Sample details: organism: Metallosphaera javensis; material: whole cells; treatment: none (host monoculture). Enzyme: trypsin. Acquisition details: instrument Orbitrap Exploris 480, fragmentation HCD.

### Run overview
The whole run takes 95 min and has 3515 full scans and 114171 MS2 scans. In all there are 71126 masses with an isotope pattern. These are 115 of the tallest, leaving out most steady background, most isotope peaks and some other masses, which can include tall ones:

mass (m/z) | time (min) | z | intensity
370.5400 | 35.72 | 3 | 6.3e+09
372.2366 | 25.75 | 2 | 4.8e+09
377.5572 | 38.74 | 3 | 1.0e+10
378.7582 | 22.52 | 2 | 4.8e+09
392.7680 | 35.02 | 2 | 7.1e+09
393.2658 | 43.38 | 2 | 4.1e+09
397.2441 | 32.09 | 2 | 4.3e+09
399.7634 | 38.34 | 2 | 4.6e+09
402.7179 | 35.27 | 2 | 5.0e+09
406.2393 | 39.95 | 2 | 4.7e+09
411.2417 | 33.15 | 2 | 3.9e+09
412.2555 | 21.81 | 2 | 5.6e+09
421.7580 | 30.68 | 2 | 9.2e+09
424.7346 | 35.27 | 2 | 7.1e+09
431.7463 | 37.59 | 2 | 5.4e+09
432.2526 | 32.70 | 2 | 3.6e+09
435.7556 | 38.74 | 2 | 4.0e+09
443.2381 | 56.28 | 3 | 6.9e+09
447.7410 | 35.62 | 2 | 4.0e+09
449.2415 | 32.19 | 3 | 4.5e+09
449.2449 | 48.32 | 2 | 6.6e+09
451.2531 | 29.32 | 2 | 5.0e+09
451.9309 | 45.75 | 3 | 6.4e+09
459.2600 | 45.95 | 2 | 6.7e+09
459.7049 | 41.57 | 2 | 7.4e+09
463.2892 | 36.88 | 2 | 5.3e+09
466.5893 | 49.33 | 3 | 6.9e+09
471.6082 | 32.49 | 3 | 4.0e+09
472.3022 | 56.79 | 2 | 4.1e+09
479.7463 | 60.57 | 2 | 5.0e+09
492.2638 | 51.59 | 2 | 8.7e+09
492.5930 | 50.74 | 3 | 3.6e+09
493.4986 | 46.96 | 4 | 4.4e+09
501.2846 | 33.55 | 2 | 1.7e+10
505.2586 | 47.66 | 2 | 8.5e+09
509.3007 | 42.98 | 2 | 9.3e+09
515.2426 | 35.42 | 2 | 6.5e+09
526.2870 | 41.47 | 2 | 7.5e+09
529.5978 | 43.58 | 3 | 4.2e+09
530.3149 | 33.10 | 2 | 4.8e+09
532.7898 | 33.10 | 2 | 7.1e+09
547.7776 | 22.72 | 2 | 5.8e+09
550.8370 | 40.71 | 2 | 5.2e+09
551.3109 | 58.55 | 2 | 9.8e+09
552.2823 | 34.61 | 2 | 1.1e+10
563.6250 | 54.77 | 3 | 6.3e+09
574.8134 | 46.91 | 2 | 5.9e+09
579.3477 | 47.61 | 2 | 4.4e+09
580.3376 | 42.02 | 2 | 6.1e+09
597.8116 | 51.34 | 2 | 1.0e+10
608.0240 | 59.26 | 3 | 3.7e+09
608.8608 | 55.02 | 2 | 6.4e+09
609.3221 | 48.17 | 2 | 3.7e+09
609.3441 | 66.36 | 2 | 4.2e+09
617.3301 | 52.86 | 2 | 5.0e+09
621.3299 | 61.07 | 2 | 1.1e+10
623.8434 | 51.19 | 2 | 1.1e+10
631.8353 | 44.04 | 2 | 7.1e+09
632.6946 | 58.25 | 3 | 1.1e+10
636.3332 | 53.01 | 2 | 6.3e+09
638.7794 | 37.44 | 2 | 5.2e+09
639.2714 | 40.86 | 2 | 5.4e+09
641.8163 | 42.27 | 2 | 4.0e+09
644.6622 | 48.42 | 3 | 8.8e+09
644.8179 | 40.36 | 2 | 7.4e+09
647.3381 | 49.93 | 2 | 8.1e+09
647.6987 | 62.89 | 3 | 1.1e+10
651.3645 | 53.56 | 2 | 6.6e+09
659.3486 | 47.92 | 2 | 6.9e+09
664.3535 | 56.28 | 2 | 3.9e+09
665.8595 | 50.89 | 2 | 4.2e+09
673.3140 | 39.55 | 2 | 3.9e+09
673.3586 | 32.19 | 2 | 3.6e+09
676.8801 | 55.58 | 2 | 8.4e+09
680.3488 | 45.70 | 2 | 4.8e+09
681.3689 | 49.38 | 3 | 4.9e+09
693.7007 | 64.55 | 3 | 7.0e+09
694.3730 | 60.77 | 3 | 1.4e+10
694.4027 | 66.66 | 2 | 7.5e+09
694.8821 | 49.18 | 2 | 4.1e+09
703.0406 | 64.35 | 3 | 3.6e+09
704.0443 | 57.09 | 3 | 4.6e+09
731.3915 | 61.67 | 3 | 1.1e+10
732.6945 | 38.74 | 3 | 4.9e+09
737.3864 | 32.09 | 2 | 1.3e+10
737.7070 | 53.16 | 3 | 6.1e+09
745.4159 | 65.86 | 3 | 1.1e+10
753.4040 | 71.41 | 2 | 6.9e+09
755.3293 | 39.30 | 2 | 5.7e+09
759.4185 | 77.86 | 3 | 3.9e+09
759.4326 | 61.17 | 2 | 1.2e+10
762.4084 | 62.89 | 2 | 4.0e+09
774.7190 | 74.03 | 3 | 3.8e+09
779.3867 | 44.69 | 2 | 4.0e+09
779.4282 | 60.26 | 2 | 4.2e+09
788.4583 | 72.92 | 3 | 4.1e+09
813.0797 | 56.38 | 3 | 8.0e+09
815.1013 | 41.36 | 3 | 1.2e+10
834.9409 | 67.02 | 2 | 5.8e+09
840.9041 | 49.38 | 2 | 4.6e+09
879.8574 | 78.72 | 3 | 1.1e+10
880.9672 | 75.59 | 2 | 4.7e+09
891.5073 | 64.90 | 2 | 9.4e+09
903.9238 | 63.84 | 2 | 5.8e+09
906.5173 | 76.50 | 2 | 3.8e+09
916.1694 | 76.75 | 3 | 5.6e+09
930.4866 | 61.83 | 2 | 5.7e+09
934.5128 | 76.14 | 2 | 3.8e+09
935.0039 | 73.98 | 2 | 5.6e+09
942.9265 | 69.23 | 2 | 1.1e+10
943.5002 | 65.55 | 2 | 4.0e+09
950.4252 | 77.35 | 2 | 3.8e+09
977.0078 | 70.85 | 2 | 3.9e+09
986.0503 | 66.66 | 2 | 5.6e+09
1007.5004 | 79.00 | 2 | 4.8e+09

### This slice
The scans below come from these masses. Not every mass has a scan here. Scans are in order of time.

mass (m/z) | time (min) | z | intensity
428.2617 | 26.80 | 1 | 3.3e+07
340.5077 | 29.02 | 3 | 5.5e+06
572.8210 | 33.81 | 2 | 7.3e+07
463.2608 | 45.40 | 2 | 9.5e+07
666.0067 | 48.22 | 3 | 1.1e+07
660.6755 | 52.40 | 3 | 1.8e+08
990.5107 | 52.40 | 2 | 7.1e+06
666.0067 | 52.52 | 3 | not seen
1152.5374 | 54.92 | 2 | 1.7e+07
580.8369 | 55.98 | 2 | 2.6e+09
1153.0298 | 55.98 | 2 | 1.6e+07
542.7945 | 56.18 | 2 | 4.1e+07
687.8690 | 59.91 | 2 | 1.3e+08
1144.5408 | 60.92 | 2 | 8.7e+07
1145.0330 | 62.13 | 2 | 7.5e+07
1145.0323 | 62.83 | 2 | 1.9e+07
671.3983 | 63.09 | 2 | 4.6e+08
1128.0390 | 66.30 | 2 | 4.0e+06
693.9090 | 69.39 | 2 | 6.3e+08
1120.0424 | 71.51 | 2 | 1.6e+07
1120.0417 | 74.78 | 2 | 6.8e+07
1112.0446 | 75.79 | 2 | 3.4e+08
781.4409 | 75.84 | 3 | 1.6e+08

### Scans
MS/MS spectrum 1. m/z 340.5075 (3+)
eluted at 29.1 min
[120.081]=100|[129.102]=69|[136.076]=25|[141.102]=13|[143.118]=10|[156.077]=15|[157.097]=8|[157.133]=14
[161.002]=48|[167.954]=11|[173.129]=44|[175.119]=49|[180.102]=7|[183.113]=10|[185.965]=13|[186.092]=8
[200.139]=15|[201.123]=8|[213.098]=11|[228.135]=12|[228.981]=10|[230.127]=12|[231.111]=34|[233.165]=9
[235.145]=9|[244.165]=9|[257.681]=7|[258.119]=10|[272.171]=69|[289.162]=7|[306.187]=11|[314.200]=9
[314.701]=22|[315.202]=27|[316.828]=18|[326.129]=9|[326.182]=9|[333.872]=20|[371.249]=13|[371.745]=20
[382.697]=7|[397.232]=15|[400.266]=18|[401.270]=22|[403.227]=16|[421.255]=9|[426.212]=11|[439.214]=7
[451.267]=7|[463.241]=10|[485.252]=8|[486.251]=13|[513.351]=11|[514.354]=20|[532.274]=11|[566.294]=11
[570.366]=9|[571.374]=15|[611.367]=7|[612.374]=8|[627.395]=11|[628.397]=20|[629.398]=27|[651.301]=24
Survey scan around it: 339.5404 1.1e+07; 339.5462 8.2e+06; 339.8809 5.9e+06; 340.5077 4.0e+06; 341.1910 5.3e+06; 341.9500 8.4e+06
Peptide: APSLGMHIGH (0.90)
Assigned peaks: 141.102 (a(2)), 156.077 (y(1)), 213.098 (y(2)), 228.135 (a(3)), 316.828 (y(9)+++), 326.182 (y(3)), 382.697 (y(7)++), 426.212 (y(8)++), 463.241 (y(4)), 651.301 (y(6))

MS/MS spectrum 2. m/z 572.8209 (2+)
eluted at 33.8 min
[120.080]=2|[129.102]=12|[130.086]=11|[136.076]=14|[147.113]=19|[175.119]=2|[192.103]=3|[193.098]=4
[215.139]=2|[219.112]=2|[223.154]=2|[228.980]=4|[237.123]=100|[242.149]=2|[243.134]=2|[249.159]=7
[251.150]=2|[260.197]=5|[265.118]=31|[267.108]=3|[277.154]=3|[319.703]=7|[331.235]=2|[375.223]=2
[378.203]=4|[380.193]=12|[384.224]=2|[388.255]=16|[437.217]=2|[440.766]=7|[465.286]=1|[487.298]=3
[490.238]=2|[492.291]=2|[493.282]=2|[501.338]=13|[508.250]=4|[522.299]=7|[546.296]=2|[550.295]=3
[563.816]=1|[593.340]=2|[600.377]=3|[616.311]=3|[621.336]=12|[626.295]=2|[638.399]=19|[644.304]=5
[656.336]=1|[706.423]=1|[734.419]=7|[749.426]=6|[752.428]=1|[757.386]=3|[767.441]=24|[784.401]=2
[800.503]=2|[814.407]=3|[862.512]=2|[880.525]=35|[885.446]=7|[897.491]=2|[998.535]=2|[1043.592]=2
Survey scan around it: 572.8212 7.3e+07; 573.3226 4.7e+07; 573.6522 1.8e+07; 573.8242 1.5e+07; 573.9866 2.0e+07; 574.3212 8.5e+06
Peptide: no reliable match

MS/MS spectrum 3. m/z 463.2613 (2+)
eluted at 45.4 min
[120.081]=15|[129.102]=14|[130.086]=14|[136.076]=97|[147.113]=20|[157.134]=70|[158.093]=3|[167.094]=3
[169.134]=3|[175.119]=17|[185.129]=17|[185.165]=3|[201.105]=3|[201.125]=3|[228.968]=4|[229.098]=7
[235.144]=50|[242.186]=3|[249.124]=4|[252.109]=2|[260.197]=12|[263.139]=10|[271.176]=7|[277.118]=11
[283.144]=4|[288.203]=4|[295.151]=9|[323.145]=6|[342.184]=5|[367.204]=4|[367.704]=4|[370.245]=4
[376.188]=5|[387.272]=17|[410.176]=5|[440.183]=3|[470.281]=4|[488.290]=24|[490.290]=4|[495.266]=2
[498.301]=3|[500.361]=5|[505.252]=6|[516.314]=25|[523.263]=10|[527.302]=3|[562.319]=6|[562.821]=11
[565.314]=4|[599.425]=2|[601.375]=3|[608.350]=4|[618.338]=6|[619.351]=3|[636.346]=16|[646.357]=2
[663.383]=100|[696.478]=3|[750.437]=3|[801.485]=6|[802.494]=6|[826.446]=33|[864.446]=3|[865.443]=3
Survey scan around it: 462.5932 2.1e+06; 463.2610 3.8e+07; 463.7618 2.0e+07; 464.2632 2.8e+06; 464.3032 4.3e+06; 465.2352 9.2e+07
Peptide: VYFEVIR (0.99)
Assigned peaks: 120.081 (immonium F), 136.076 (immonium Y), 158.093 (y(1)-NH3), 175.119 (y(1)), 235.144 (a(2)), 249.124 (int. FE-CO), 263.139 (b(2)), 271.176 (y(2)-NH3), 277.118 (int. FE), 288.203 (y(2)), 370.245 (y(3)-NH3), 376.188 (int. FEV), 387.272 (y(3)), 440.183 (int. YFE), 498.301 (y(4)-H2O), 516.314 (y(4)), 646.357 (y(5)-NH3), 663.383 (y(5)), 826.446 (y(6))

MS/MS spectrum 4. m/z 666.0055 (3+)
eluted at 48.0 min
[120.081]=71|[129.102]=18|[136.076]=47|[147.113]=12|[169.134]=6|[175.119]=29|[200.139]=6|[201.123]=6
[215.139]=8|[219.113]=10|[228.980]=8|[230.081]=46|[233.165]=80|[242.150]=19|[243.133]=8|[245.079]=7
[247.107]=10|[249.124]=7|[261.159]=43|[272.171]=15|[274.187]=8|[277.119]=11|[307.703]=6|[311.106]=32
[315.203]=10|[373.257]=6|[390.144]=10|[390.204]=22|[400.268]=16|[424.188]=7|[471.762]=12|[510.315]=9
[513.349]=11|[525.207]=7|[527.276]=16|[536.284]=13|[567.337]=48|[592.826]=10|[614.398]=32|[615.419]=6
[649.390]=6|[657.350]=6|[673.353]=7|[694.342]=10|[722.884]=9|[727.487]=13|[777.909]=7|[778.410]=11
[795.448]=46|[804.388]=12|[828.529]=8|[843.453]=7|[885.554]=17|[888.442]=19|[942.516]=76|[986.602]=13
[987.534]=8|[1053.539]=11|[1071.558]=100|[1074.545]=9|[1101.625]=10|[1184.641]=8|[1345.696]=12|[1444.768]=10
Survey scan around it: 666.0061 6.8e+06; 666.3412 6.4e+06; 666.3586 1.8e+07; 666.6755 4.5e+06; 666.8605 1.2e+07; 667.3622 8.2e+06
Peptide: YM[Oxidation]LQVDEDTGTITIKPR (0.99)
Assigned peaks: 136.076 (immonium Y), 175.119 (y(1)), 247.107 (b(2)-CH4SO), 272.171 (y(2)), 307.703 (y(5)++), 311.106 (b(2)), 400.268 (y(3)), 424.188 (b(3)), 513.349 (y(4)), 614.398 (y(5)), 673.353 (y(12)++), 722.884 (y(13)++), 727.487 (y(6)), 777.909 (y(14)-H2O++), 778.410 (y(14)-NH3++), 828.529 (y(7)), 843.453 (y(15)++), 885.554 (y(8)), 986.602 (y(9)), 1101.625 (y(10)), 1345.696 (y(12)), 1444.768 (y(13))

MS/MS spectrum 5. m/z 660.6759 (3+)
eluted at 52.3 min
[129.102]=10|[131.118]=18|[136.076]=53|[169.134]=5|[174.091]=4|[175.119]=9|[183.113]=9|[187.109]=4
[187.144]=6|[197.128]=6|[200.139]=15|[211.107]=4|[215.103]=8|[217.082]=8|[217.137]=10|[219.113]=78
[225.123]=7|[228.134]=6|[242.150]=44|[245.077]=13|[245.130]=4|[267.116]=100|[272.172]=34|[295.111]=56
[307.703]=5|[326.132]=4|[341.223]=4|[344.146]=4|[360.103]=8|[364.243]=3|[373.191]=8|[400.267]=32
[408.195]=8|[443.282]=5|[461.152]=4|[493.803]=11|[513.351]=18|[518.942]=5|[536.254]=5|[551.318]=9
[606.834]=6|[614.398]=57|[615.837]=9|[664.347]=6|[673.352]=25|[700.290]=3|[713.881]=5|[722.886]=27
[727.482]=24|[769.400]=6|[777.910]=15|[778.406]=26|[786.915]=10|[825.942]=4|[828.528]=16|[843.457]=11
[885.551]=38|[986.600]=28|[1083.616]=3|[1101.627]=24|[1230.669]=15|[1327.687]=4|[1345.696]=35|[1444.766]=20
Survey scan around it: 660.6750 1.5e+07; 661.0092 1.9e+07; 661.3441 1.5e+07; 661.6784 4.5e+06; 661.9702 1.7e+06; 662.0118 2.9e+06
Against scan 4, the neutral mass is about 15.99 Da lighter. Shared peaks include that scan's y(8), y(9), y(10), y(12), y(12)++, y(13), y(13)++ and y(15)++. Shifted by that mass: scan 4's b(2) to 295.111, b(3) to 408.195.
Peptide: YMLQVDEDTGTITIKPR (0.99)
Assigned peaks: 136.076 (immonium Y), 175.119 (y(1)), 187.109 (int. VD-CO), 200.139 (int. QV-CO), 215.103 (int. VD), 217.082 (int. DT), 217.137 (int. ML-CO), 228.134 (int. QV), 242.150 (int. LQ), 245.077 (int. DE), 245.130 (int. ML), 267.116 (a(2)), 272.172 (y(2)), 295.111 (b(2)), 307.703 (y(5)++), 326.132 (int. VDE-H2O), 344.146 (int. VDE), 360.103 (int. DED), 364.243 (y(6)++), 373.191 (int. MLQ), 400.267 (y(3)), 408.195 (b(3)), 443.282 (y(8)++), 461.152 (int. DEDT), 493.803 (y(9)++), 513.351 (y(4)), 536.254 (b(4)), 551.318 (y(10)++), 606.834 (y(11)-H2O++), 614.398 (y(5)), 615.837 (y(11)++), 664.347 (y(12)-H2O++), 673.352 (y(12)++), 713.881 (y(13)-H2O++), 722.886 (y(13)++), 727.482 (y(6)), 777.910 (y(14)-H2O++), 778.406 (y(14)-NH3++), 786.915 (y(14)++), 828.528 (y(7)), 843.457 (y(15)++), 885.551 (y(8)), 986.600 (y(9)), 1083.616 (y(10)-H2O), 1101.627 (y(10)), 1230.669 (y(11)), 1327.687 (y(12)-H2O), 1345.696 (y(12)), 1444.766 (y(13))

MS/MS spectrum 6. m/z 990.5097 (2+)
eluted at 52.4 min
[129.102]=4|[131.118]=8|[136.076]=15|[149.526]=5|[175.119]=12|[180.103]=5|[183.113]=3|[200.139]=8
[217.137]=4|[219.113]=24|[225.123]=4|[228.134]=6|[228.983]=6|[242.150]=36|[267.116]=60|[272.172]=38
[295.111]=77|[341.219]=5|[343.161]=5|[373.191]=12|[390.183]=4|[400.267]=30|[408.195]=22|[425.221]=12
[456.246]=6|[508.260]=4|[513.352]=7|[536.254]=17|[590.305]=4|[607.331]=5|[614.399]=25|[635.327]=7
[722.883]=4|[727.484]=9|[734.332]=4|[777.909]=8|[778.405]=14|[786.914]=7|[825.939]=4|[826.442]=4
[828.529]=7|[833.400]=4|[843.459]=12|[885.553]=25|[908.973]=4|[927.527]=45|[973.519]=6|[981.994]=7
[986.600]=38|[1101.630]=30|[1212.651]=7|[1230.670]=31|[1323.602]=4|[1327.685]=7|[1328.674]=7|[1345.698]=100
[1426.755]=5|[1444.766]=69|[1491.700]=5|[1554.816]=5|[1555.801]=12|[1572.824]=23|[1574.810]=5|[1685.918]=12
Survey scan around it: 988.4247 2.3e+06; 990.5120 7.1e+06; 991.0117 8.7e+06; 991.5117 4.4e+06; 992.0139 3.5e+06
The same neutral mass as scan 5, at another charge and at about the same time. Shared peaks include scan 5's y(9), y(10), y(11), y(12), y(13), y(13)++, y(14)++ and y(15)++.
Peptide: YMLQVDEDTGTITIKPR (0.99)
Assigned peaks: 136.076 (immonium Y), 175.119 (y(1)), 200.139 (int. QV-CO), 228.134 (int. QV), 242.150 (int. LQ), 267.116 (a(2)), 272.172 (y(2)), 295.111 (b(2)), 341.219 (int. LQV), 343.161 (int. QVD), 373.191 (int. MLQ), 390.183 (b(3)-H2O), 400.267 (y(3)), 408.195 (b(3)), 456.246 (int. LQVD), 508.260 (a(4)), 513.352 (y(4)), 536.254 (b(4)), 607.331 (y(11)-NH3++), 614.399 (y(5)), 635.327 (b(5)), 722.883 (y(13)++), 727.484 (y(6)), 777.909 (y(14)-H2O++), 778.405 (y(14)-NH3++), 786.914 (y(14)++), 828.529 (y(7)), 843.459 (y(15)++), 885.553 (y(8)), 908.973 (y(16)++), 981.994 (precursor-NH3++), 986.600 (y(9)), 1101.630 (y(10)), 1212.651 (y(11)-H2O), 1230.670 (y(11)), 1327.685 (y(12)-H2O), 1328.674 (y(12)-NH3), 1345.698 (y(12)), 1426.755 (y(13)-H2O), 1444.766 (y(13)), 1554.816 (y(14)-H2O), 1555.801 (y(14)-NH3), 1572.824 (y(14)), 1685.918 (y(15))

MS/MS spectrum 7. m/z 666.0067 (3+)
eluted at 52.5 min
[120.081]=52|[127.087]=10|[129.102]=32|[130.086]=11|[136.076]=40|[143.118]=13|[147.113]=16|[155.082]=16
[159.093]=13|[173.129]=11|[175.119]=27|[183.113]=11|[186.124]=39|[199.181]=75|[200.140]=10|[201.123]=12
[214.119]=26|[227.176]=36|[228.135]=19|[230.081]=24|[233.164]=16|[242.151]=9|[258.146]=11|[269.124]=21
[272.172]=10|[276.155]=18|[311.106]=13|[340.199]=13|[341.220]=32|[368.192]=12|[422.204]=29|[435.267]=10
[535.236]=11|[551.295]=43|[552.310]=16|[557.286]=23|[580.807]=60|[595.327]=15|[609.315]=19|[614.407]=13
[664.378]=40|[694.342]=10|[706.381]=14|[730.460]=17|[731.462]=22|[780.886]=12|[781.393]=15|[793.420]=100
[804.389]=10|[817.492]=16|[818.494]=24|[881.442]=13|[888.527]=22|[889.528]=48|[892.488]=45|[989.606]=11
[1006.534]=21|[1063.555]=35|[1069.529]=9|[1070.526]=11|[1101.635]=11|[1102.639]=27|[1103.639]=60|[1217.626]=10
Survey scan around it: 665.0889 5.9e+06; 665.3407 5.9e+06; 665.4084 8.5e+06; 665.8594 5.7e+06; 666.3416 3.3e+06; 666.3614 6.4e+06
The same precursor as scan 4, but 5 min later. Recurring here: scan 4's b(2), y(1), y(2), y(5) and y(10).
Peptide: YM[Oxidation]LQVDEDTGTITIKPR (0.75)
Assigned peaks: 136.076 (immonium Y), 175.119 (y(1)), 272.172 (y(2)), 311.106 (b(2)), 614.407 (y(5)), 1101.635 (y(10))

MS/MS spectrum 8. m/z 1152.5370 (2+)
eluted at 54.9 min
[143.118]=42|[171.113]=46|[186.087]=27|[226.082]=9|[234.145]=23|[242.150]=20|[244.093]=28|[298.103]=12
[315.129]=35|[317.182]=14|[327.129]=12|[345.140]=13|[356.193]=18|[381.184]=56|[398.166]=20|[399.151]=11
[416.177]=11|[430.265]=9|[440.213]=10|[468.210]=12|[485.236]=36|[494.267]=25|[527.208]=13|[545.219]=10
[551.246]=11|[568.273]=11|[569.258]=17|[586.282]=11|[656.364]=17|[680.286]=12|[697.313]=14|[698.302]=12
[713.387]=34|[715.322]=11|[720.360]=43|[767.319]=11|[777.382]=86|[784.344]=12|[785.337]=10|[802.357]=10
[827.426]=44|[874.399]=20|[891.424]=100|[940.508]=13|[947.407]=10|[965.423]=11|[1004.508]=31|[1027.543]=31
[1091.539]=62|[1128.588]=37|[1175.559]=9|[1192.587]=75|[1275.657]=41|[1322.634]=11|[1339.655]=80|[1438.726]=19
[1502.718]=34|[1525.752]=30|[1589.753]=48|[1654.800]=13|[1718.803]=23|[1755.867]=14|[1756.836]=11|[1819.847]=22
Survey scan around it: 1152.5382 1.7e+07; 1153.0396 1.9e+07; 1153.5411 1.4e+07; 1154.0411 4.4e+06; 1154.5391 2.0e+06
Peptide: AVANETESYFTSINGPEIM[Oxidation]SK (0.99)
Assigned peaks: 143.118 (a(2)), 171.113 (b(2)), 186.087 (int. AN), 226.082 (int. NE-H2O), 234.145 (y(2)), 242.150 (b(3)), 244.093 (int. NE), 315.129 (int. ANE), 317.182 (y(3)-CH4SO), 327.129 (int. NET-H2O), 345.140 (int. NET), 356.193 (b(4)), 381.184 (y(3)), 398.166 (int. NGPE), 416.177 (int. ANET), 430.265 (y(4)-CH4SO), 468.210 (b(5)-NH3), 485.236 (b(5)), 494.267 (y(4)), 568.273 (b(6)-H2O), 569.258 (b(6)-NH3), 586.282 (b(6)), 656.364 (y(6)-CH4SO), 697.313 (b(7)-H2O), 698.302 (b(7)-NH3), 713.387 (y(7)-CH4SO), 715.322 (b(7)), 720.360 (y(6)), 777.382 (y(7)), 784.344 (b(8)-H2O), 785.337 (b(8)-NH3), 802.357 (b(8)), 827.426 (y(8)-CH4SO), 874.399 (y(8)-NH3), 891.424 (y(8)), 940.508 (y(9)-CH4SO), 947.407 (b(9)-H2O), 965.423 (b(9)), 1004.508 (y(9)), 1027.543 (y(10)-CH4SO), 1091.539 (y(10)), 1128.588 (y(11)-CH4SO), 1175.559 (y(11)-NH3), 1192.587 (y(11)), 1275.657 (y(12)-CH4SO), 1322.634 (y(12)-NH3), 1339.655 (y(12)), 1438.726 (y(13)-CH4SO), 1502.718 (y(13)), 1525.752 (y(14)-CH4SO), 1589.753 (y(14)), 1654.800 (y(15)-CH4SO), 1718.803 (y(15)), 1819.847 (y(16))

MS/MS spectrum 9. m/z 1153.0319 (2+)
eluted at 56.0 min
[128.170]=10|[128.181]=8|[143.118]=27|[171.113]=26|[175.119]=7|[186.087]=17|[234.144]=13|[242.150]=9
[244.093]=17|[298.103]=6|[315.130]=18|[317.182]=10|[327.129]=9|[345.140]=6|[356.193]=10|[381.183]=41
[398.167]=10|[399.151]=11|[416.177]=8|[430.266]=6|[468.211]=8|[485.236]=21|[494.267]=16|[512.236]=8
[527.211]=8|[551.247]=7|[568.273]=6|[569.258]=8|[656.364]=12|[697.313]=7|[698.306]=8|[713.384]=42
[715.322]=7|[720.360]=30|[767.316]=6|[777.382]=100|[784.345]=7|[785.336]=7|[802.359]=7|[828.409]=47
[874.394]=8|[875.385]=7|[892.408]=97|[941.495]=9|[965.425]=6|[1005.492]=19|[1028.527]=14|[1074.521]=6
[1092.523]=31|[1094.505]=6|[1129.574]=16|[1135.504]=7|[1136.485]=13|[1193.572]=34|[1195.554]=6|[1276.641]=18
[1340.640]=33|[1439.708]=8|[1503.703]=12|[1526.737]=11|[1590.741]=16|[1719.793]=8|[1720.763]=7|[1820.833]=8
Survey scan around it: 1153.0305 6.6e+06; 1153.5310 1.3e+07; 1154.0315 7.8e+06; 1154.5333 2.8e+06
Compared with scan 8, this peptide measures about 0.99 Da heavier. Shared peaks include that scan's b(7), b(8), b(9), y(2), y(3), y(4), y(6) and y(7). Shifted by that mass: scan 8's y(8) to 892.408, y(9) to 1005.492, y(10) to 1092.523, y(11) to 1193.572, y(12) to 1340.640.
Peptide: AVANETESYFTSIN[Deamidated]GPEIM[Oxidation]SK (0.99)
Assigned peaks: 143.118 (a(2)), 171.113 (b(2)), 186.087 (int. AN), 234.144 (y(2)), 242.150 (b(3)), 244.093 (int. NE), 315.130 (int. ANE), 317.182 (y(3)-CH4SO), 327.129 (int. NET-H2O), 345.140 (int. NET), 356.193 (b(4)), 381.183 (y(3)), 399.151 (int. N[Deamidated]GPE), 416.177 (int. ANET), 430.266 (y(4)-CH4SO), 468.211 (b(5)-NH3), 485.236 (b(5)), 494.267 (y(4)), 527.211 (int. ESYF), 568.273 (b(6)-H2O), 569.258 (b(6)-NH3), 656.364 (y(6)-CH4SO), 697.313 (b(7)-H2O), 698.306 (b(7)-NH3), 713.384 (y(7)-CH4SO), 715.322 (b(7)), 720.360 (y(6)), 777.382 (y(7)), 784.345 (b(8)-H2O), 785.336 (b(8)-NH3), 802.359 (b(8)), 828.409 (y(8)-CH4SO), 874.394 (y(8)-H2O), 875.385 (y(8)-NH3), 892.408 (y(8)), 941.495 (y(9)-CH4SO), 965.425 (b(9)), 1005.492 (y(9)), 1028.527 (y(10)-CH4SO), 1074.521 (y(10)-H2O), 1092.523 (y(10)), 1129.574 (y(11)-CH4SO), 1193.572 (y(11)), 1276.641 (y(12)-CH4SO), 1340.640 (y(12)), 1439.708 (y(13)-CH4SO), 1503.703 (y(13)), 1526.737 (y(14)-CH4SO), 1590.741 (y(14)), 1719.793 (y(15)), 1820.833 (y(16))

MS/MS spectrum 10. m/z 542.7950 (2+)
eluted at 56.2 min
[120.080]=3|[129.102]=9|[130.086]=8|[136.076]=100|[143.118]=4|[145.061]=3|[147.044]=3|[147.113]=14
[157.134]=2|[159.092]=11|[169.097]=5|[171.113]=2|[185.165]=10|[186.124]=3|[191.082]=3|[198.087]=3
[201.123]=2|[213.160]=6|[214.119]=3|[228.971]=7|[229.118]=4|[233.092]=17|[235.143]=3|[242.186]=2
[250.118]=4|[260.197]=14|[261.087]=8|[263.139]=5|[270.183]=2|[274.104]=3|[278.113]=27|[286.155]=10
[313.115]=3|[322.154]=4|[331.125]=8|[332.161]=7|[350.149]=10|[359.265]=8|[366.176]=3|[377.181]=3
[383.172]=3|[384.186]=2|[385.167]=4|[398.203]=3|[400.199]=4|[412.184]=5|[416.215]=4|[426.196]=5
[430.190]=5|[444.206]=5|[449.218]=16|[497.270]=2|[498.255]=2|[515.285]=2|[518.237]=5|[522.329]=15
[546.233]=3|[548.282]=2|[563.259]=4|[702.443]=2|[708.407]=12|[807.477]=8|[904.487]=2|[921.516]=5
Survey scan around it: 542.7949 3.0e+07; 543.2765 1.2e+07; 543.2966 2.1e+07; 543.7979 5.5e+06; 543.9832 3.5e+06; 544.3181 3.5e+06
Peptide: YNVWYVLK (0.99)
Assigned peaks: 129.102 (y(1)-H2O), 130.086 (y(1)-NH3), 136.076 (immonium Y), 147.113 (y(1)), 159.092 (immonium W), 185.165 (int. VL-CO), 186.124 (int. NV-CO), 213.160 (int. VL), 214.119 (int. NV), 235.143 (int. YV-CO), 242.186 (y(2)-H2O), 250.118 (a(2)), 260.197 (y(2)), 261.087 (b(2)-NH3), 263.139 (int. YV), 278.113 (b(2)), 286.155 (int. VW), 322.154 (int. WY-CO), 350.149 (int. WY), 359.265 (y(3)), 377.181 (b(3)), 400.199 (int. NVW), 449.218 (int. VWY), 522.329 (y(4)), 546.233 (b(4)-NH3), 563.259 (b(4)), 708.407 (y(5)), 807.477 (y(6)), 904.487 (y(7)-NH3), 921.516 (y(7))

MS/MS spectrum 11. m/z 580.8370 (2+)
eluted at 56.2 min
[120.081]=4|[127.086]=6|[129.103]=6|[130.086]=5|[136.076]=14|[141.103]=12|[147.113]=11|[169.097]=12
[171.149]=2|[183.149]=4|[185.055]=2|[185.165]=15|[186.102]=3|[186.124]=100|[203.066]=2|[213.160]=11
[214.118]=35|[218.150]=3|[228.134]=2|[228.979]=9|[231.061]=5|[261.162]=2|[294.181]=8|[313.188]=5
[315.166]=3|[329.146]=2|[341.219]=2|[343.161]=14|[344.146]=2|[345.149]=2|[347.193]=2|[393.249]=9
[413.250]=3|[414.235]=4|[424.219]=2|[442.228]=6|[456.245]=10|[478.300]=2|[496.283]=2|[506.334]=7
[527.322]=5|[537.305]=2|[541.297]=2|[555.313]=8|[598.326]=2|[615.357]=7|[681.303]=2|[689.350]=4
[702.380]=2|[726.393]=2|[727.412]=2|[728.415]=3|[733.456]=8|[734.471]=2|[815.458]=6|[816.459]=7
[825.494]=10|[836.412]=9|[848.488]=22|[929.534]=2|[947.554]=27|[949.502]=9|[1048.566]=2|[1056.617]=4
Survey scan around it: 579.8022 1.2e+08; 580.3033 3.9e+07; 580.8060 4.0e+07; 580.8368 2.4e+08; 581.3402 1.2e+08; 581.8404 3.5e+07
Peptide: unknown

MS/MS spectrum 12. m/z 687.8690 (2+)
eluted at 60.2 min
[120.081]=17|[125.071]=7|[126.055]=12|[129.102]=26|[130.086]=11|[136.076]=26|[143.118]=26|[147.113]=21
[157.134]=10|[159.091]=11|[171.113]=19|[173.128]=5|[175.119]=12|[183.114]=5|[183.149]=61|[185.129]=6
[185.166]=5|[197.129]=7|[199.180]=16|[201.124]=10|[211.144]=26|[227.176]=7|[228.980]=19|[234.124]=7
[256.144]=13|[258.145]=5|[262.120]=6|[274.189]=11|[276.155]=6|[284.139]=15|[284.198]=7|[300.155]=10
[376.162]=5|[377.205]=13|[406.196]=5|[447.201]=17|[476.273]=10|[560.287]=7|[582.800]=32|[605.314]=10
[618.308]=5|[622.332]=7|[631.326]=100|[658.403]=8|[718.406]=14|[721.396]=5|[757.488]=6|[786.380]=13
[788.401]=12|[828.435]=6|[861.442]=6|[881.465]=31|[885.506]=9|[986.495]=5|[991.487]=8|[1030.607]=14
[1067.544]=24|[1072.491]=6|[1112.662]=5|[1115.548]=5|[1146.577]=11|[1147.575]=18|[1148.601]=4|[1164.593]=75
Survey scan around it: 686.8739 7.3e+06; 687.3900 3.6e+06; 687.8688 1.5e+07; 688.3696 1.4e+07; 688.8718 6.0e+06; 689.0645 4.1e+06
Peptide: LPPWYLEVTEK (0.99)
Assigned peaks: 129.102 (y(1)-H2O), 130.086 (y(1)-NH3), 136.076 (immonium Y), 147.113 (y(1)), 159.091 (immonium W), 173.128 (int. VT-CO), 183.114 (int. VT-H2O), 183.149 (a(2)), 201.124 (int. VT), 211.144 (b(2)), 256.144 (int. PW-CO), 258.145 (y(2)-H2O), 276.155 (y(2)), 284.139 (int. PW), 377.205 (y(3)), 406.196 (int. YLE), 447.201 (int. PWY), 476.273 (y(4)), 560.287 (int. PWYL), 582.800 (y(9)++), 605.314 (y(5)), 631.326 (y(10)++), 718.406 (y(6)), 786.380 (int. PPWYLE), 788.401 (int. PWYLEV), 881.465 (y(7)), 1067.544 (y(8)), 1146.577 (y(9)-H2O), 1147.575 (y(9)-NH3), 1164.593 (y(9))

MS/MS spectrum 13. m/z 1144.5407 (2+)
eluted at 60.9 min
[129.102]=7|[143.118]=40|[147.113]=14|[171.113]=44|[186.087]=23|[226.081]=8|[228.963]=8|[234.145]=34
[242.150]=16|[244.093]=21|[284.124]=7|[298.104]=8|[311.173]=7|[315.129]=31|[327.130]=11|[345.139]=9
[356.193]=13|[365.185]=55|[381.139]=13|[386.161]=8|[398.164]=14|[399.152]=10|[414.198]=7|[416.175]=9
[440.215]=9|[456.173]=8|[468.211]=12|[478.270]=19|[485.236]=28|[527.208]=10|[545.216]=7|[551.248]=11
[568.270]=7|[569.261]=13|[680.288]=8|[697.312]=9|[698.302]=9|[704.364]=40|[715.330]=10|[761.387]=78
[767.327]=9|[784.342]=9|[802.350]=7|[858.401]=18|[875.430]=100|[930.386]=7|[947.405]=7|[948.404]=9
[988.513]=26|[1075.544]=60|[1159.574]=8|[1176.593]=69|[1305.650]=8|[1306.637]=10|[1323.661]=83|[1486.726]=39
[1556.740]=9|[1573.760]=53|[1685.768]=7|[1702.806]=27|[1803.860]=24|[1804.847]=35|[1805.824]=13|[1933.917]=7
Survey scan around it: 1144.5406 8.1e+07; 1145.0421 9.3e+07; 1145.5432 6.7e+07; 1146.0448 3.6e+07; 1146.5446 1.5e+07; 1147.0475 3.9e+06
Relative to scan 8, the neutral mass is about 15.99 Da lighter. Recurring here: that scan's b(2), b(3), b(4), b(5), b(7) and y(2). Shifted by that mass: that scan's y(3) to 365.185, y(4) to 478.270, y(6) to 704.364, y(7) to 761.387, y(8) to 875.430.
Peptide: AVANETESYFTSINGPEIMSK (0.99)
Assigned peaks: 129.102 (y(1)-H2O), 143.118 (a(2)), 147.113 (y(1)), 171.113 (b(2)), 186.087 (int. AN), 226.081 (int. NE-H2O), 234.145 (y(2)), 242.150 (b(3)), 244.093 (int. NE), 284.124 (int. GPE), 315.129 (int. ANE), 327.130 (int. NET-H2O), 345.139 (int. NET), 356.193 (b(4)), 365.185 (y(3)), 398.164 (int. NGPE), 414.198 (int. VANE), 416.175 (int. ANET), 468.211 (b(5)-NH3), 478.270 (y(4)), 485.236 (b(5)), 568.270 (b(6)-H2O), 569.261 (b(6)-NH3), 697.312 (b(7)-H2O), 698.302 (b(7)-NH3), 704.364 (y(6)), 715.330 (b(7)), 761.387 (y(7)), 784.342 (b(8)-H2O), 858.401 (y(8)-NH3), 875.430 (y(8)), 947.405 (b(9)-H2O), 988.513 (y(9)), 1075.544 (y(10)), 1159.574 (y(11)-NH3), 1176.593 (y(11)), 1305.650 (y(12)-H2O), 1306.637 (y(12)-NH3), 1323.661 (y(12)), 1486.726 (y(13)), 1556.740 (y(14)-NH3), 1573.760 (y(14)), 1685.768 (y(15)-NH3), 1702.806 (y(15)), 1803.860 (y(16))

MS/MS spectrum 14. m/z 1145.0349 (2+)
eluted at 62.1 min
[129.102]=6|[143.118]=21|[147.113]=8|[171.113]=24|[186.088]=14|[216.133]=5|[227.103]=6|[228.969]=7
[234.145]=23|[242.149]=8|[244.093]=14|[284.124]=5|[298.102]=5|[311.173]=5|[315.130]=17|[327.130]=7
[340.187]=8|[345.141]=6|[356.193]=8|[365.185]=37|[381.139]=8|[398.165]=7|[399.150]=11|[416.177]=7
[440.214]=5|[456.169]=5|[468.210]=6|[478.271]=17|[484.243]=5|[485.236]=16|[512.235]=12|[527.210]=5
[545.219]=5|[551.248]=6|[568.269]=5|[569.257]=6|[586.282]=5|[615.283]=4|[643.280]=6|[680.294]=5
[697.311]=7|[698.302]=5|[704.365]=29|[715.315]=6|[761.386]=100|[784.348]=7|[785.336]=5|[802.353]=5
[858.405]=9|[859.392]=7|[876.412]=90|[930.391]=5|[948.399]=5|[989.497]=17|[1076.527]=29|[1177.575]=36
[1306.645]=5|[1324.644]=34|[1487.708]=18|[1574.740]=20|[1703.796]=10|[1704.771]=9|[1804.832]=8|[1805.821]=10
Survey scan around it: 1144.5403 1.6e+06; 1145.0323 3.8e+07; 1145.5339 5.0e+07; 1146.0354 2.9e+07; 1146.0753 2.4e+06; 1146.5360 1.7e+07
Relative to scan 13, the neutral mass is about 0.99 Da heavier. Shared peaks include scan 13's b(4), b(5), y(1), y(2), y(3), y(4), y(6) and y(7). Moved by the same mass: that scan's y(8) to 876.412, y(9) to 989.497, y(10) to 1076.527, y(11) to 1177.575, y(12) to 1324.644.
Peptide: AVANETESYFTSIN[Deamidated]GPEIMSK (0.99)
Assigned peaks: 129.102 (y(1)-H2O), 143.118 (a(2)), 147.113 (y(1)), 171.113 (b(2)), 186.088 (int. AN), 216.133 (y(2)-H2O), 227.103 (int. PE), 234.145 (y(2)), 242.149 (b(3)), 244.093 (int. NE), 284.124 (int. GPE), 315.130 (int. ANE), 327.130 (int. NET-H2O), 340.187 (int. PEI), 345.141 (int. NET), 356.193 (b(4)), 365.185 (y(3)), 399.150 (int. N[Deamidated]GPE), 416.177 (int. ANET), 468.210 (b(5)-NH3), 478.271 (y(4)), 485.236 (b(5)), 527.210 (int. ESYF), 568.269 (b(6)-H2O), 569.257 (b(6)-NH3), 586.282 (b(6)), 697.311 (b(7)-H2O), 698.302 (b(7)-NH3), 704.365 (y(6)), 761.386 (y(7)), 784.348 (b(8)-H2O), 785.336 (b(8)-NH3), 802.353 (b(8)), 858.405 (y(8)-H2O), 859.392 (y(8)-NH3), 876.412 (y(8)), 948.399 (b(9)-NH3), 989.497 (y(9)), 1076.527 (y(10)), 1177.575 (y(11)), 1306.645 (y(12)-H2O), 1324.644 (y(12)), 1487.708 (y(13)), 1574.740 (y(14)), 1703.796 (y(15)), 1804.832 (y(16)), 1805.821 (y(16) isotope)

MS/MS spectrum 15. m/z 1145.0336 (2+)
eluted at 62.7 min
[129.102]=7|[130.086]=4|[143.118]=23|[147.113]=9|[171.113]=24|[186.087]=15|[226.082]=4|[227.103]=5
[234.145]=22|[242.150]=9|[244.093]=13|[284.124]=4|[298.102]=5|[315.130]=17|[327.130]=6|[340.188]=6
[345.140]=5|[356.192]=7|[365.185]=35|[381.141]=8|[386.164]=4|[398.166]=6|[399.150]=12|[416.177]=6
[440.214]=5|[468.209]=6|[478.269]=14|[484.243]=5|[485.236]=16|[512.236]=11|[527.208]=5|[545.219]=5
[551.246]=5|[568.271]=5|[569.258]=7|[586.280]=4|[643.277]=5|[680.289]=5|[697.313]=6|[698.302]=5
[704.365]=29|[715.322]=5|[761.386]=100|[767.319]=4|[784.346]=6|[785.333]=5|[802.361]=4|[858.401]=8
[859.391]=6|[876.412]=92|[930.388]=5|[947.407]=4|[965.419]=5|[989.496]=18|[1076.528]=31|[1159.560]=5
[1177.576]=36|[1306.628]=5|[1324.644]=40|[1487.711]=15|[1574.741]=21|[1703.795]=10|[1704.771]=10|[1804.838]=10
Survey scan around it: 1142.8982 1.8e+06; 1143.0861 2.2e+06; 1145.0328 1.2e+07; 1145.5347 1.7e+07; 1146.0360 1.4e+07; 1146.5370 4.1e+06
The same precursor as scan 14. Shared peaks include scan 14's y(9), y(10), y(11), y(12), y(13), y(14), y(15) and y(16).
Peptide: AVANETESYFTSIN[Deamidated]GPEIMSK (0.99)
Assigned peaks: 129.102 (y(1)-H2O), 130.086 (y(1)-NH3), 143.118 (a(2)), 147.113 (y(1)), 171.113 (b(2)), 186.087 (int. AN), 226.082 (int. NE-H2O), 227.103 (int. PE), 234.145 (y(2)), 242.150 (b(3)), 244.093 (int. NE), 284.124 (int. GPE), 315.130 (int. ANE), 327.130 (int. NET-H2O), 340.188 (int. PEI), 345.140 (int. NET), 356.192 (b(4)), 365.185 (y(3)), 399.150 (int. N[Deamidated]GPE), 416.177 (int. ANET), 468.209 (b(5)-NH3), 478.269 (y(4)), 485.236 (b(5)), 568.271 (b(6)-H2O), 569.258 (b(6)-NH3), 586.280 (b(6)), 697.313 (b(7)-H2O), 698.302 (b(7)-NH3), 704.365 (y(6)), 715.322 (b(7)), 761.386 (y(7)), 784.346 (b(8)-H2O), 785.333 (b(8)-NH3), 802.361 (b(8)), 858.401 (y(8)-H2O), 859.391 (y(8)-NH3), 876.412 (y(8)), 947.407 (b(9)-H2O), 965.419 (b(9)), 989.496 (y(9)), 1076.528 (y(10)), 1159.560 (y(11)-H2O), 1177.576 (y(11)), 1306.628 (y(12)-H2O), 1324.644 (y(12)), 1487.711 (y(13)), 1574.741 (y(14)), 1703.795 (y(15)), 1804.838 (y(16))

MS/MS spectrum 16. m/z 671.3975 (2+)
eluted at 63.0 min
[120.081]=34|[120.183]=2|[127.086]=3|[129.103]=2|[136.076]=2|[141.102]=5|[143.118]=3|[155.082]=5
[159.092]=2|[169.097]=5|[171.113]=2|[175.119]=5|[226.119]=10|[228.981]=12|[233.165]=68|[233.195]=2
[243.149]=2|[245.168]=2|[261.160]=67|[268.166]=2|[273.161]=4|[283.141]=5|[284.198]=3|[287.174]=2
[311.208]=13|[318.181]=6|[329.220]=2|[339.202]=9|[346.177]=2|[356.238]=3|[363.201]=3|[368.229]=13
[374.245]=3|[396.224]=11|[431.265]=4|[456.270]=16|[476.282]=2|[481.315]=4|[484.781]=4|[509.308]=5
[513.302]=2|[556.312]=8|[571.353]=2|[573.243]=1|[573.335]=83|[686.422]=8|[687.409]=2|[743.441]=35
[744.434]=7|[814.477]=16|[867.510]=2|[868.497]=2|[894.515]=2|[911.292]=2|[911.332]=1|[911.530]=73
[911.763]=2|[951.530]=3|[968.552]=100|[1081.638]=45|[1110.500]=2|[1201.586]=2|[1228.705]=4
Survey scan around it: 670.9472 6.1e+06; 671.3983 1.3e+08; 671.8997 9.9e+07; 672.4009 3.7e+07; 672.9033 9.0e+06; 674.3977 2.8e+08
Peptide: IFLGPAGIPLSTR (0.99)
Assigned peaks: 120.081 (immonium F), 127.086 (int. GP-CO), 141.102 (int. PA-CO), 143.118 (int. LG-CO), 155.082 (int. GP), 169.097 (int. PA), 171.113 (int. LG), 175.119 (y(1)), 226.119 (int. GPA), 233.165 (a(2)), 243.149 (b(2)-H2O), 261.160 (b(2)), 268.166 (int. LGP), 283.141 (int. GPAG), 318.181 (int. FLG), 339.202 (int. LGPA), 363.201 (y(3)), 374.245 (b(3)), 431.265 (b(4)), 456.270 (y(9)++), 476.282 (y(4)), 484.781 (y(10)++), 556.312 (y(5)-NH3), 573.335 (y(5)), 686.422 (y(6)), 743.441 (y(7)), 814.477 (y(8)), 911.530 (y(9)), 951.530 (y(10)-NH3), 968.552 (y(10)), 1081.638 (y(11)), 1228.705 (y(12))

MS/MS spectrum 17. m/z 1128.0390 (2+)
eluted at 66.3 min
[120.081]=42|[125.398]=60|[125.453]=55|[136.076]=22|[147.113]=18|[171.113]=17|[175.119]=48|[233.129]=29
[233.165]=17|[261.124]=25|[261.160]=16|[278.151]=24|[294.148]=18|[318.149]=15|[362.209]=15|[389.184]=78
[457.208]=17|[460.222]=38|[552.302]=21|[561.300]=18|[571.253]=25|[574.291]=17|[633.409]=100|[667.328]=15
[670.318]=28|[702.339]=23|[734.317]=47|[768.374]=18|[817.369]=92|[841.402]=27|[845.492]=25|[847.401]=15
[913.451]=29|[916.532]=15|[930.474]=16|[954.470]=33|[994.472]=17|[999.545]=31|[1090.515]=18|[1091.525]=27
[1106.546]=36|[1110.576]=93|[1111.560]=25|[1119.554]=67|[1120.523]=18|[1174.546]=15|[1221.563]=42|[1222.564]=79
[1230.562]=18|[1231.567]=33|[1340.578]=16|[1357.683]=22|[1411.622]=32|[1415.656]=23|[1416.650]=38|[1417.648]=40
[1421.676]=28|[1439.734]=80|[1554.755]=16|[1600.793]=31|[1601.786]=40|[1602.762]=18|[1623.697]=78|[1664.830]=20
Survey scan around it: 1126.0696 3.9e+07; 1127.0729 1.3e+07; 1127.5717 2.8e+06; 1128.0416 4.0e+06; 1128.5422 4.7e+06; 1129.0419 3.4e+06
Peptide: IGM[Oxidation]TTAGSVADLQFIYNYM[Oxidation]K (0.99)
Assigned peaks: 120.081 (immonium F), 136.076 (immonium Y), 147.113 (y(1)), 171.113 (b(2)), 294.148 (y(2)), 318.149 (b(3)), 457.208 (y(3)), 571.253 (y(4)), 670.318 (y(5)-CH4SO), 702.339 (y(11)-H2O++), 734.317 (y(5)), 847.401 (y(6)), 930.474 (y(7)-CH4SO), 994.472 (y(7)), 1357.683 (y(11)-CH4SO), 1421.676 (y(11)), 1600.793 (y(14)-CH4SO), 1601.786 (y(14)-CH4SO isotope)

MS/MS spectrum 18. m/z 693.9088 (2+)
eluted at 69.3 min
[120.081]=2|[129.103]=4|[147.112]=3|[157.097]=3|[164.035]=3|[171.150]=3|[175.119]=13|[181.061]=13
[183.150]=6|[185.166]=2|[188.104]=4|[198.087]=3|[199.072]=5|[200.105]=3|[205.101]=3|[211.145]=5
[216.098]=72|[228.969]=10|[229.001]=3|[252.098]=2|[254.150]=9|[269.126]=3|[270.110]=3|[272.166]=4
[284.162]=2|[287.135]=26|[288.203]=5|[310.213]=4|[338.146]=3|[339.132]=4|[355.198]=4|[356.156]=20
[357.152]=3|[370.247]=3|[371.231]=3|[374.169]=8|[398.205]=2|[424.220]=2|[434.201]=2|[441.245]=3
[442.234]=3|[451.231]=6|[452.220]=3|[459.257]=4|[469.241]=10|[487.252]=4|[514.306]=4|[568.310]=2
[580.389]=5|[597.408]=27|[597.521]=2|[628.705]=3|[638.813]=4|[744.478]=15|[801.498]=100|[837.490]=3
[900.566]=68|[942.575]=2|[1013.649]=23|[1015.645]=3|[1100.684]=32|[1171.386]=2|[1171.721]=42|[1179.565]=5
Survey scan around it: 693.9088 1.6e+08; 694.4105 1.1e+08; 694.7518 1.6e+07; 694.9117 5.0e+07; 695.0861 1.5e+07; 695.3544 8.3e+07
Peptide: SQASLVGFPLVLR (0.99)
Assigned peaks: 120.081 (immonium F), 129.103 (int. VG-CO), 157.097 (int. VG), 175.119 (y(1)), 183.150 (int. PL-CO), 188.104 (a(2)), 198.087 (b(2)-H2O), 199.072 (b(2)-NH3), 200.105 (int. QA), 211.145 (int. PL), 216.098 (b(2)), 269.126 (b(3)-H2O), 270.110 (b(3)-NH3), 287.135 (b(3)), 288.203 (y(2)), 310.213 (int. PLV), 356.156 (b(4)-H2O), 370.247 (y(3)-NH3), 371.231 (int. ASLV), 374.169 (b(4)), 459.257 (a(5)), 469.241 (b(5)-H2O), 487.252 (b(5)), 568.310 (b(6)-H2O), 597.408 (y(5)), 744.478 (y(6)), 801.498 (y(7)), 900.566 (y(8)), 1013.649 (y(9)), 1100.684 (y(10)), 1171.721 (y(11))

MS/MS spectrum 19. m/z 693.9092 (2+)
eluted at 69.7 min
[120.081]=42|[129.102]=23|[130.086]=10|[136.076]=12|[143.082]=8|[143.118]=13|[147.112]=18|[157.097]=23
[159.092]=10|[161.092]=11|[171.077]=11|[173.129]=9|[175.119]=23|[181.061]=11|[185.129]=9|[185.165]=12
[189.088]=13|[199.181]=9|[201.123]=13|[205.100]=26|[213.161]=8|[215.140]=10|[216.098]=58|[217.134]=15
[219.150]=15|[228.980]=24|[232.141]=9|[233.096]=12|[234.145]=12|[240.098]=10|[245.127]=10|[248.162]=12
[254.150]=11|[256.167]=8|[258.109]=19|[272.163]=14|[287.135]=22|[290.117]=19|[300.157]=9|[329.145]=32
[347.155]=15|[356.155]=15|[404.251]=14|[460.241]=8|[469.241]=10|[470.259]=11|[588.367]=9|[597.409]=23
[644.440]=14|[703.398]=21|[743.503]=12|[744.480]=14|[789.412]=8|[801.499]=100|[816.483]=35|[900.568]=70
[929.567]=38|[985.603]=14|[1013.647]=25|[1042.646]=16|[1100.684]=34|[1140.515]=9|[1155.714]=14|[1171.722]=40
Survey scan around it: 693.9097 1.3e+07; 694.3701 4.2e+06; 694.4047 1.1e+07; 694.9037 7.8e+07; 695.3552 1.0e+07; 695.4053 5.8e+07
Same precursor as scan 18 and at about the same time. Recurring here: that scan's y(1), y(5), y(6), y(7), y(8), y(9), y(10) and y(11).
Peptide: SQASLVGFPLVLR (0.99)
Assigned peaks: 120.081 (immonium F), 175.119 (y(1)), 216.098 (b(2)), 254.150 (int. ASL-H2O), 272.163 (int. ASL), 287.135 (b(3)), 356.155 (b(4)-H2O), 469.241 (b(5)-H2O), 597.409 (y(5)), 744.480 (y(6)), 801.499 (y(7)), 900.568 (y(8)), 1013.647 (y(9)), 1100.684 (y(10)), 1171.722 (y(11))
Probable co-eluting peptide: TMGLNQVIVAITK, 2+, precursor 694.40. Ions: 147.112 (y(1)), 233.096 (b(2)), 248.162 (y(2)), 290.117 (b(3)), 743.503 (y(7)), 985.603 (y(9)), 1155.714 (y(11))

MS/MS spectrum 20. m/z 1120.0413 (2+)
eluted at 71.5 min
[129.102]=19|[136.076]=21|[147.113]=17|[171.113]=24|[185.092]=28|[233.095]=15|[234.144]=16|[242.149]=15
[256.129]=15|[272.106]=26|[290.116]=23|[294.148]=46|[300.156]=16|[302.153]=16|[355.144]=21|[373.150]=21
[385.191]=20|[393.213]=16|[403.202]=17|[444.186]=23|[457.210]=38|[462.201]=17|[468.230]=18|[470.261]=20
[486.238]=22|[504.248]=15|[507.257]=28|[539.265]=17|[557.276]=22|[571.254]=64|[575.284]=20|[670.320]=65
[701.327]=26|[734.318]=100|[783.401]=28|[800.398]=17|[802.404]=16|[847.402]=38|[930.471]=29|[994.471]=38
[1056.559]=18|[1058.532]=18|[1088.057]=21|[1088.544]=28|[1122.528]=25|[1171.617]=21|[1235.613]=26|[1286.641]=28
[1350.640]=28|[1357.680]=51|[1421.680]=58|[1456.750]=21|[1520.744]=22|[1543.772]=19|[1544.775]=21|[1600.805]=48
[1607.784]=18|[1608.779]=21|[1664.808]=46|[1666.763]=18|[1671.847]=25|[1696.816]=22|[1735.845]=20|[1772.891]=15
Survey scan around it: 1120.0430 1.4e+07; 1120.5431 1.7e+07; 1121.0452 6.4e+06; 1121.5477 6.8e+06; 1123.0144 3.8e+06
Compared with scan 17, the neutral mass is about 16.00 Da lighter. Recurring here: scan 17's y(1), y(2), y(3), y(4), y(5), y(6), y(7) and y(11). Shifted by that mass: that scan's b(3) to 302.153.
Peptide: IGMTTAGSVADLQFIYNYM[Oxidation]K (0.99)
Assigned peaks: 129.102 (y(1)-H2O), 136.076 (immonium Y), 147.113 (y(1)), 171.113 (b(2)), 233.095 (int. MT), 242.149 (int. LQ), 272.106 (int. GMT-H2O), 290.116 (int. GMT), 294.148 (y(2)), 300.156 (int. ADL), 302.153 (b(3)), 385.191 (b(4)-H2O), 393.213 (y(3)-CH4SO), 403.202 (b(4)), 457.210 (y(3)), 486.238 (b(5)-H2O), 504.248 (b(5)), 507.257 (y(4)-CH4SO), 557.276 (b(6)-H2O), 571.254 (y(4)), 575.284 (b(6)), 670.320 (y(5)-CH4SO), 701.327 (b(8)-H2O), 734.318 (y(5)), 783.401 (y(6)-CH4SO), 800.398 (b(9)-H2O), 847.402 (y(6)), 930.471 (y(7)-CH4SO), 994.471 (y(7)), 1058.532 (y(8)-CH4SO), 1122.528 (y(8)), 1171.617 (y(9)-CH4SO), 1235.613 (y(9)), 1286.641 (y(10)-CH4SO), 1350.640 (y(10)), 1357.680 (y(11)-CH4SO), 1421.680 (y(11)), 1456.750 (y(12)-CH4SO), 1520.744 (y(12)), 1543.772 (y(13)-CH4SO), 1544.775 (y(13)-CH4SO isotope), 1600.805 (y(14)-CH4SO), 1607.784 (y(13)), 1608.779 (y(13) isotope), 1664.808 (y(14)), 1671.847 (y(15)-CH4SO), 1735.845 (y(15)), 1772.891 (y(16)-CH4SO)

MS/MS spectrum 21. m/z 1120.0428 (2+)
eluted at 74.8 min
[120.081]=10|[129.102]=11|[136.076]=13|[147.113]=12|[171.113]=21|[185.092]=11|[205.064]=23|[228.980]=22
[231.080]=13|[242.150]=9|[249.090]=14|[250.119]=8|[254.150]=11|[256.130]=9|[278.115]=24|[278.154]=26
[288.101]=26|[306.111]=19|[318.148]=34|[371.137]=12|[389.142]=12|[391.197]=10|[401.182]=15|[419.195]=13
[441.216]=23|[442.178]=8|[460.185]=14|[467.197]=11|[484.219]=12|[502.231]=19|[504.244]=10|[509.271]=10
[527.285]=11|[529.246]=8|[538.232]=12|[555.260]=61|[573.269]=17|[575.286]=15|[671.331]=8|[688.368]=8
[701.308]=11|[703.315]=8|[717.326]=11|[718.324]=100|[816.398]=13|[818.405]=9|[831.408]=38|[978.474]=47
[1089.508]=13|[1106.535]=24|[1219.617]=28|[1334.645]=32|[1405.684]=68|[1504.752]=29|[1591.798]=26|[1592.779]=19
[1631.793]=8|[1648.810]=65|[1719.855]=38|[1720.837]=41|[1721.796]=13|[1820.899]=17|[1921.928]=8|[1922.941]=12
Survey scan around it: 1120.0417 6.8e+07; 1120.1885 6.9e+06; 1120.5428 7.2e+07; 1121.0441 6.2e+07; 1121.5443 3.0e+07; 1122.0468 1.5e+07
Against scan 17, this peptide measures about 15.99 Da lighter. Shared peaks include that scan's b(2), b(3) and y(1). Moved by the same mass: that scan's y(2) to 278.154, y(3) to 441.216, y(4) to 555.260, y(5) to 718.324, y(6) to 831.408.
Peptide: IGM[Oxidation]TTAGSVADLQFIYNYMK (0.99)
Assigned peaks: 120.081 (immonium F), 129.102 (y(1)-H2O), 136.076 (immonium Y), 147.113 (y(1)), 171.113 (b(2)), 205.064 (int. GM[Oxidation]), 231.080 (int. M[Oxidation]T-H2O), 242.150 (int. LQ), 249.090 (int. M[Oxidation]T), 250.119 (int. YN-CO), 254.150 (b(3)-CH4SO), 278.115 (int. YN), 278.154 (y(2)), 288.101 (int. GM[Oxidation]T-H2O), 306.111 (int. GM[Oxidation]T), 318.148 (b(3)), 391.197 (int. IYN), 401.182 (b(4)-H2O), 419.195 (b(4)), 441.216 (y(3)), 502.231 (b(5)-H2O), 504.244 (int. DLQF), 527.285 (b(6)-CH4SO), 538.232 (y(4)-NH3), 555.260 (y(4)), 573.269 (b(6)-H2O), 717.326 (b(8)-H2O), 718.324 (y(5)), 816.398 (b(9)-H2O), 831.408 (y(6)), 978.474 (y(7)), 1089.508 (y(8)-NH3), 1106.535 (y(8)), 1219.617 (y(9)), 1334.645 (y(10)), 1405.684 (y(11)), 1504.752 (y(12)), 1591.798 (y(13)), 1631.793 (y(14)-NH3), 1648.810 (y(14)), 1719.855 (y(15)), 1820.899 (y(16)), 1921.928 (y(17)), 1922.941 (y(17) isotope)

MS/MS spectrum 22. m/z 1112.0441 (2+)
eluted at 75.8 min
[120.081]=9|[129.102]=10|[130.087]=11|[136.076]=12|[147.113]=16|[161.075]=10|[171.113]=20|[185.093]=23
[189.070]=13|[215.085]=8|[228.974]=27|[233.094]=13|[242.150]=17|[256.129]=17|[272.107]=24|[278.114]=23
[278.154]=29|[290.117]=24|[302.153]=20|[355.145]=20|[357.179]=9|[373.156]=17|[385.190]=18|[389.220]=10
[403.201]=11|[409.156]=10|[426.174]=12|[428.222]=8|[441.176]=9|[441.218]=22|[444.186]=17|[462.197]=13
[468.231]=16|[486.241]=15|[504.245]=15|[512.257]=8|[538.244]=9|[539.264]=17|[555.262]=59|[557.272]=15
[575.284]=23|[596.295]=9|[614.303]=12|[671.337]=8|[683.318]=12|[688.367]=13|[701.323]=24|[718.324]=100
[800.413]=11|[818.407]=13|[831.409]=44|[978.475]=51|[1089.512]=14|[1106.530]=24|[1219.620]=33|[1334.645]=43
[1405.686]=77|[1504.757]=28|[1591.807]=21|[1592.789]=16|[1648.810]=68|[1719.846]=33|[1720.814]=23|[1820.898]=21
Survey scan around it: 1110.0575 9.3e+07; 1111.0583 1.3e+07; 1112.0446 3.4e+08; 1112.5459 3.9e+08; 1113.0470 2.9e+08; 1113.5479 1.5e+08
Against scan 20, the neutral mass is about 15.99 Da lighter. Shared peaks include that scan's b(2), b(3), b(4), b(5), b(6) and y(1). Moved by the same mass: scan 20's y(2) to 278.154, y(3) to 441.218, y(4) to 555.262, y(5) to 718.324, y(6) to 831.409.
Peptide: IGMTTAGSVADLQFIYNYMK (0.99)
Assigned peaks: 120.081 (immonium F), 129.102 (y(1)-H2O), 130.087 (y(1)-NH3), 136.076 (immonium Y), 147.113 (y(1)), 161.075 (int. GM-CO), 171.113 (b(2)), 189.070 (int. GM), 215.085 (int. MT-H2O), 233.094 (int. MT), 242.150 (int. LQ), 272.107 (int. GMT-H2O), 278.114 (int. YN), 278.154 (y(2)), 290.117 (int. GMT), 302.153 (b(3)), 357.179 (int. DLQ), 385.190 (b(4)-H2O), 389.220 (int. LQF), 403.201 (b(4)), 409.156 (int. NYM), 441.176 (int. YNY), 441.218 (y(3)), 486.241 (b(5)-H2O), 504.245 (b(5)), 555.262 (y(4)), 557.272 (b(6)-H2O), 575.284 (b(6)), 614.303 (b(7)-H2O), 701.323 (b(8)-H2O), 718.324 (y(5)), 818.407 (b(9)), 831.409 (y(6)), 978.475 (y(7)), 1089.512 (y(8)-NH3), 1106.530 (y(8)), 1219.620 (y(9)), 1334.645 (y(10)), 1405.686 (y(11)), 1504.757 (y(12)), 1648.810 (y(14)), 1719.846 (y(15)), 1820.898 (y(16))

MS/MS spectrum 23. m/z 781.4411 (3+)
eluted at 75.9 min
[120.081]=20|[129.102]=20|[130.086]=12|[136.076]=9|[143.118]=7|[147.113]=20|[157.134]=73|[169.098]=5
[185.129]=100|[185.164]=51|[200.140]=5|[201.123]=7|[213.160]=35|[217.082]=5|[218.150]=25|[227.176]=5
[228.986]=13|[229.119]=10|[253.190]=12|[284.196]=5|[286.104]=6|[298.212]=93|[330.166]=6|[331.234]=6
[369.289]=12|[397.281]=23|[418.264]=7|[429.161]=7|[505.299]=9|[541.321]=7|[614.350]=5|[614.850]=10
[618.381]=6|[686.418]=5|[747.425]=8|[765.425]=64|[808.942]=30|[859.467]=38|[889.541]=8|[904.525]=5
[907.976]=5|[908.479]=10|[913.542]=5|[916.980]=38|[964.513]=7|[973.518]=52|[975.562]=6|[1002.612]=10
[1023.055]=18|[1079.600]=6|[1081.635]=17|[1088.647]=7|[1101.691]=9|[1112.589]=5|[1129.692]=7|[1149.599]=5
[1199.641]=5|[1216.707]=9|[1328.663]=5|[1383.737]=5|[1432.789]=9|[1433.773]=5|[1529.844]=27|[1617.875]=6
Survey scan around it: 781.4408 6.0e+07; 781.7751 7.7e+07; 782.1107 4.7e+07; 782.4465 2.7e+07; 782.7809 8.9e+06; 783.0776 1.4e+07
Peptide: AILVLDTSPSEEVLKEISSLAK (0.99)
Assigned peaks: 129.102 (y(1)-H2O), 130.086 (y(1)-NH3), 147.113 (y(1)), 157.134 (a(2)), 185.129 (b(2)), 185.164 (int. LV-CO), 200.140 (y(2)-H2O), 201.123 (y(2)-NH3), 213.160 (int. LV), 217.082 (int. DT), 218.150 (y(2)), 227.176 (int. IL), 229.119 (int. LD), 298.212 (b(3)), 330.166 (int. LDT), 331.234 (y(3)), 369.289 (a(4)), 397.281 (b(4)), 418.264 (y(4)), 505.299 (y(5)), 618.381 (y(6)), 747.425 (y(7)), 765.425 (y(14)++), 808.942 (y(15)++), 859.467 (y(16)++), 907.976 (y(17)-H2O++), 908.479 (y(17)-H2O++ isotope), 916.980 (y(17)++), 964.513 (y(18)-H2O++), 973.518 (y(18)++), 1023.055 (y(19)++), 1079.600 (y(20)++), 1216.707 (y(11)), 1432.789 (y(13)), 1529.844 (y(14))

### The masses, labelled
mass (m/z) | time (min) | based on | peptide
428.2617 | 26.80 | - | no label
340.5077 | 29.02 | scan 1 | APSLGMHIGH
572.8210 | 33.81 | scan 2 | no label
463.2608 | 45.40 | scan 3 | VYFEVIR
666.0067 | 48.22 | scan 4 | YM[Oxidation]LQVDEDTGTITIKPR
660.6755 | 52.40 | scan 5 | YMLQVDEDTGTITIKPR
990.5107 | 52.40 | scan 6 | YMLQVDEDTGTITIKPR
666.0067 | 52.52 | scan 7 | YM[Oxidation]LQVDEDTGTITIKPR (uncertain)
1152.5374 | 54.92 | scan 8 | AVANETESYFTSINGPEIM[Oxidation]SK
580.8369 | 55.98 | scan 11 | no label
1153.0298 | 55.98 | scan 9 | AVANETESYFTSIN[Deamidated]GPEIM[Oxidation]SK
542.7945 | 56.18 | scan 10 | YNVWYVLK
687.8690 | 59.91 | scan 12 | LPPWYLEVTEK
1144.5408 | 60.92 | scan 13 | AVANETESYFTSINGPEIMSK
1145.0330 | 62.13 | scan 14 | AVANETESYFTSIN[Deamidated]GPEIMSK
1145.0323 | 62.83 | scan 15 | AVANETESYFTSIN[Deamidated]GPEIMSK
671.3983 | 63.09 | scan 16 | IFLGPAGIPLSTR
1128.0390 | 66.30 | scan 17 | IGM[Oxidation]TTAGSVADLQFIYNYM[Oxidation]K
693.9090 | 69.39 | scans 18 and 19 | SQASLVGFPLVLR
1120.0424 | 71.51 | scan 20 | IGMTTAGSVADLQFIYNYM[Oxidation]K
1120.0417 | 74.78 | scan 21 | IGM[Oxidation]TTAGSVADLQFIYNYMK
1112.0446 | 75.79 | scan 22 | IGMTTAGSVADLQFIYNYMK
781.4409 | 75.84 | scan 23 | AILVLDTSPSEEVLKEISSLAK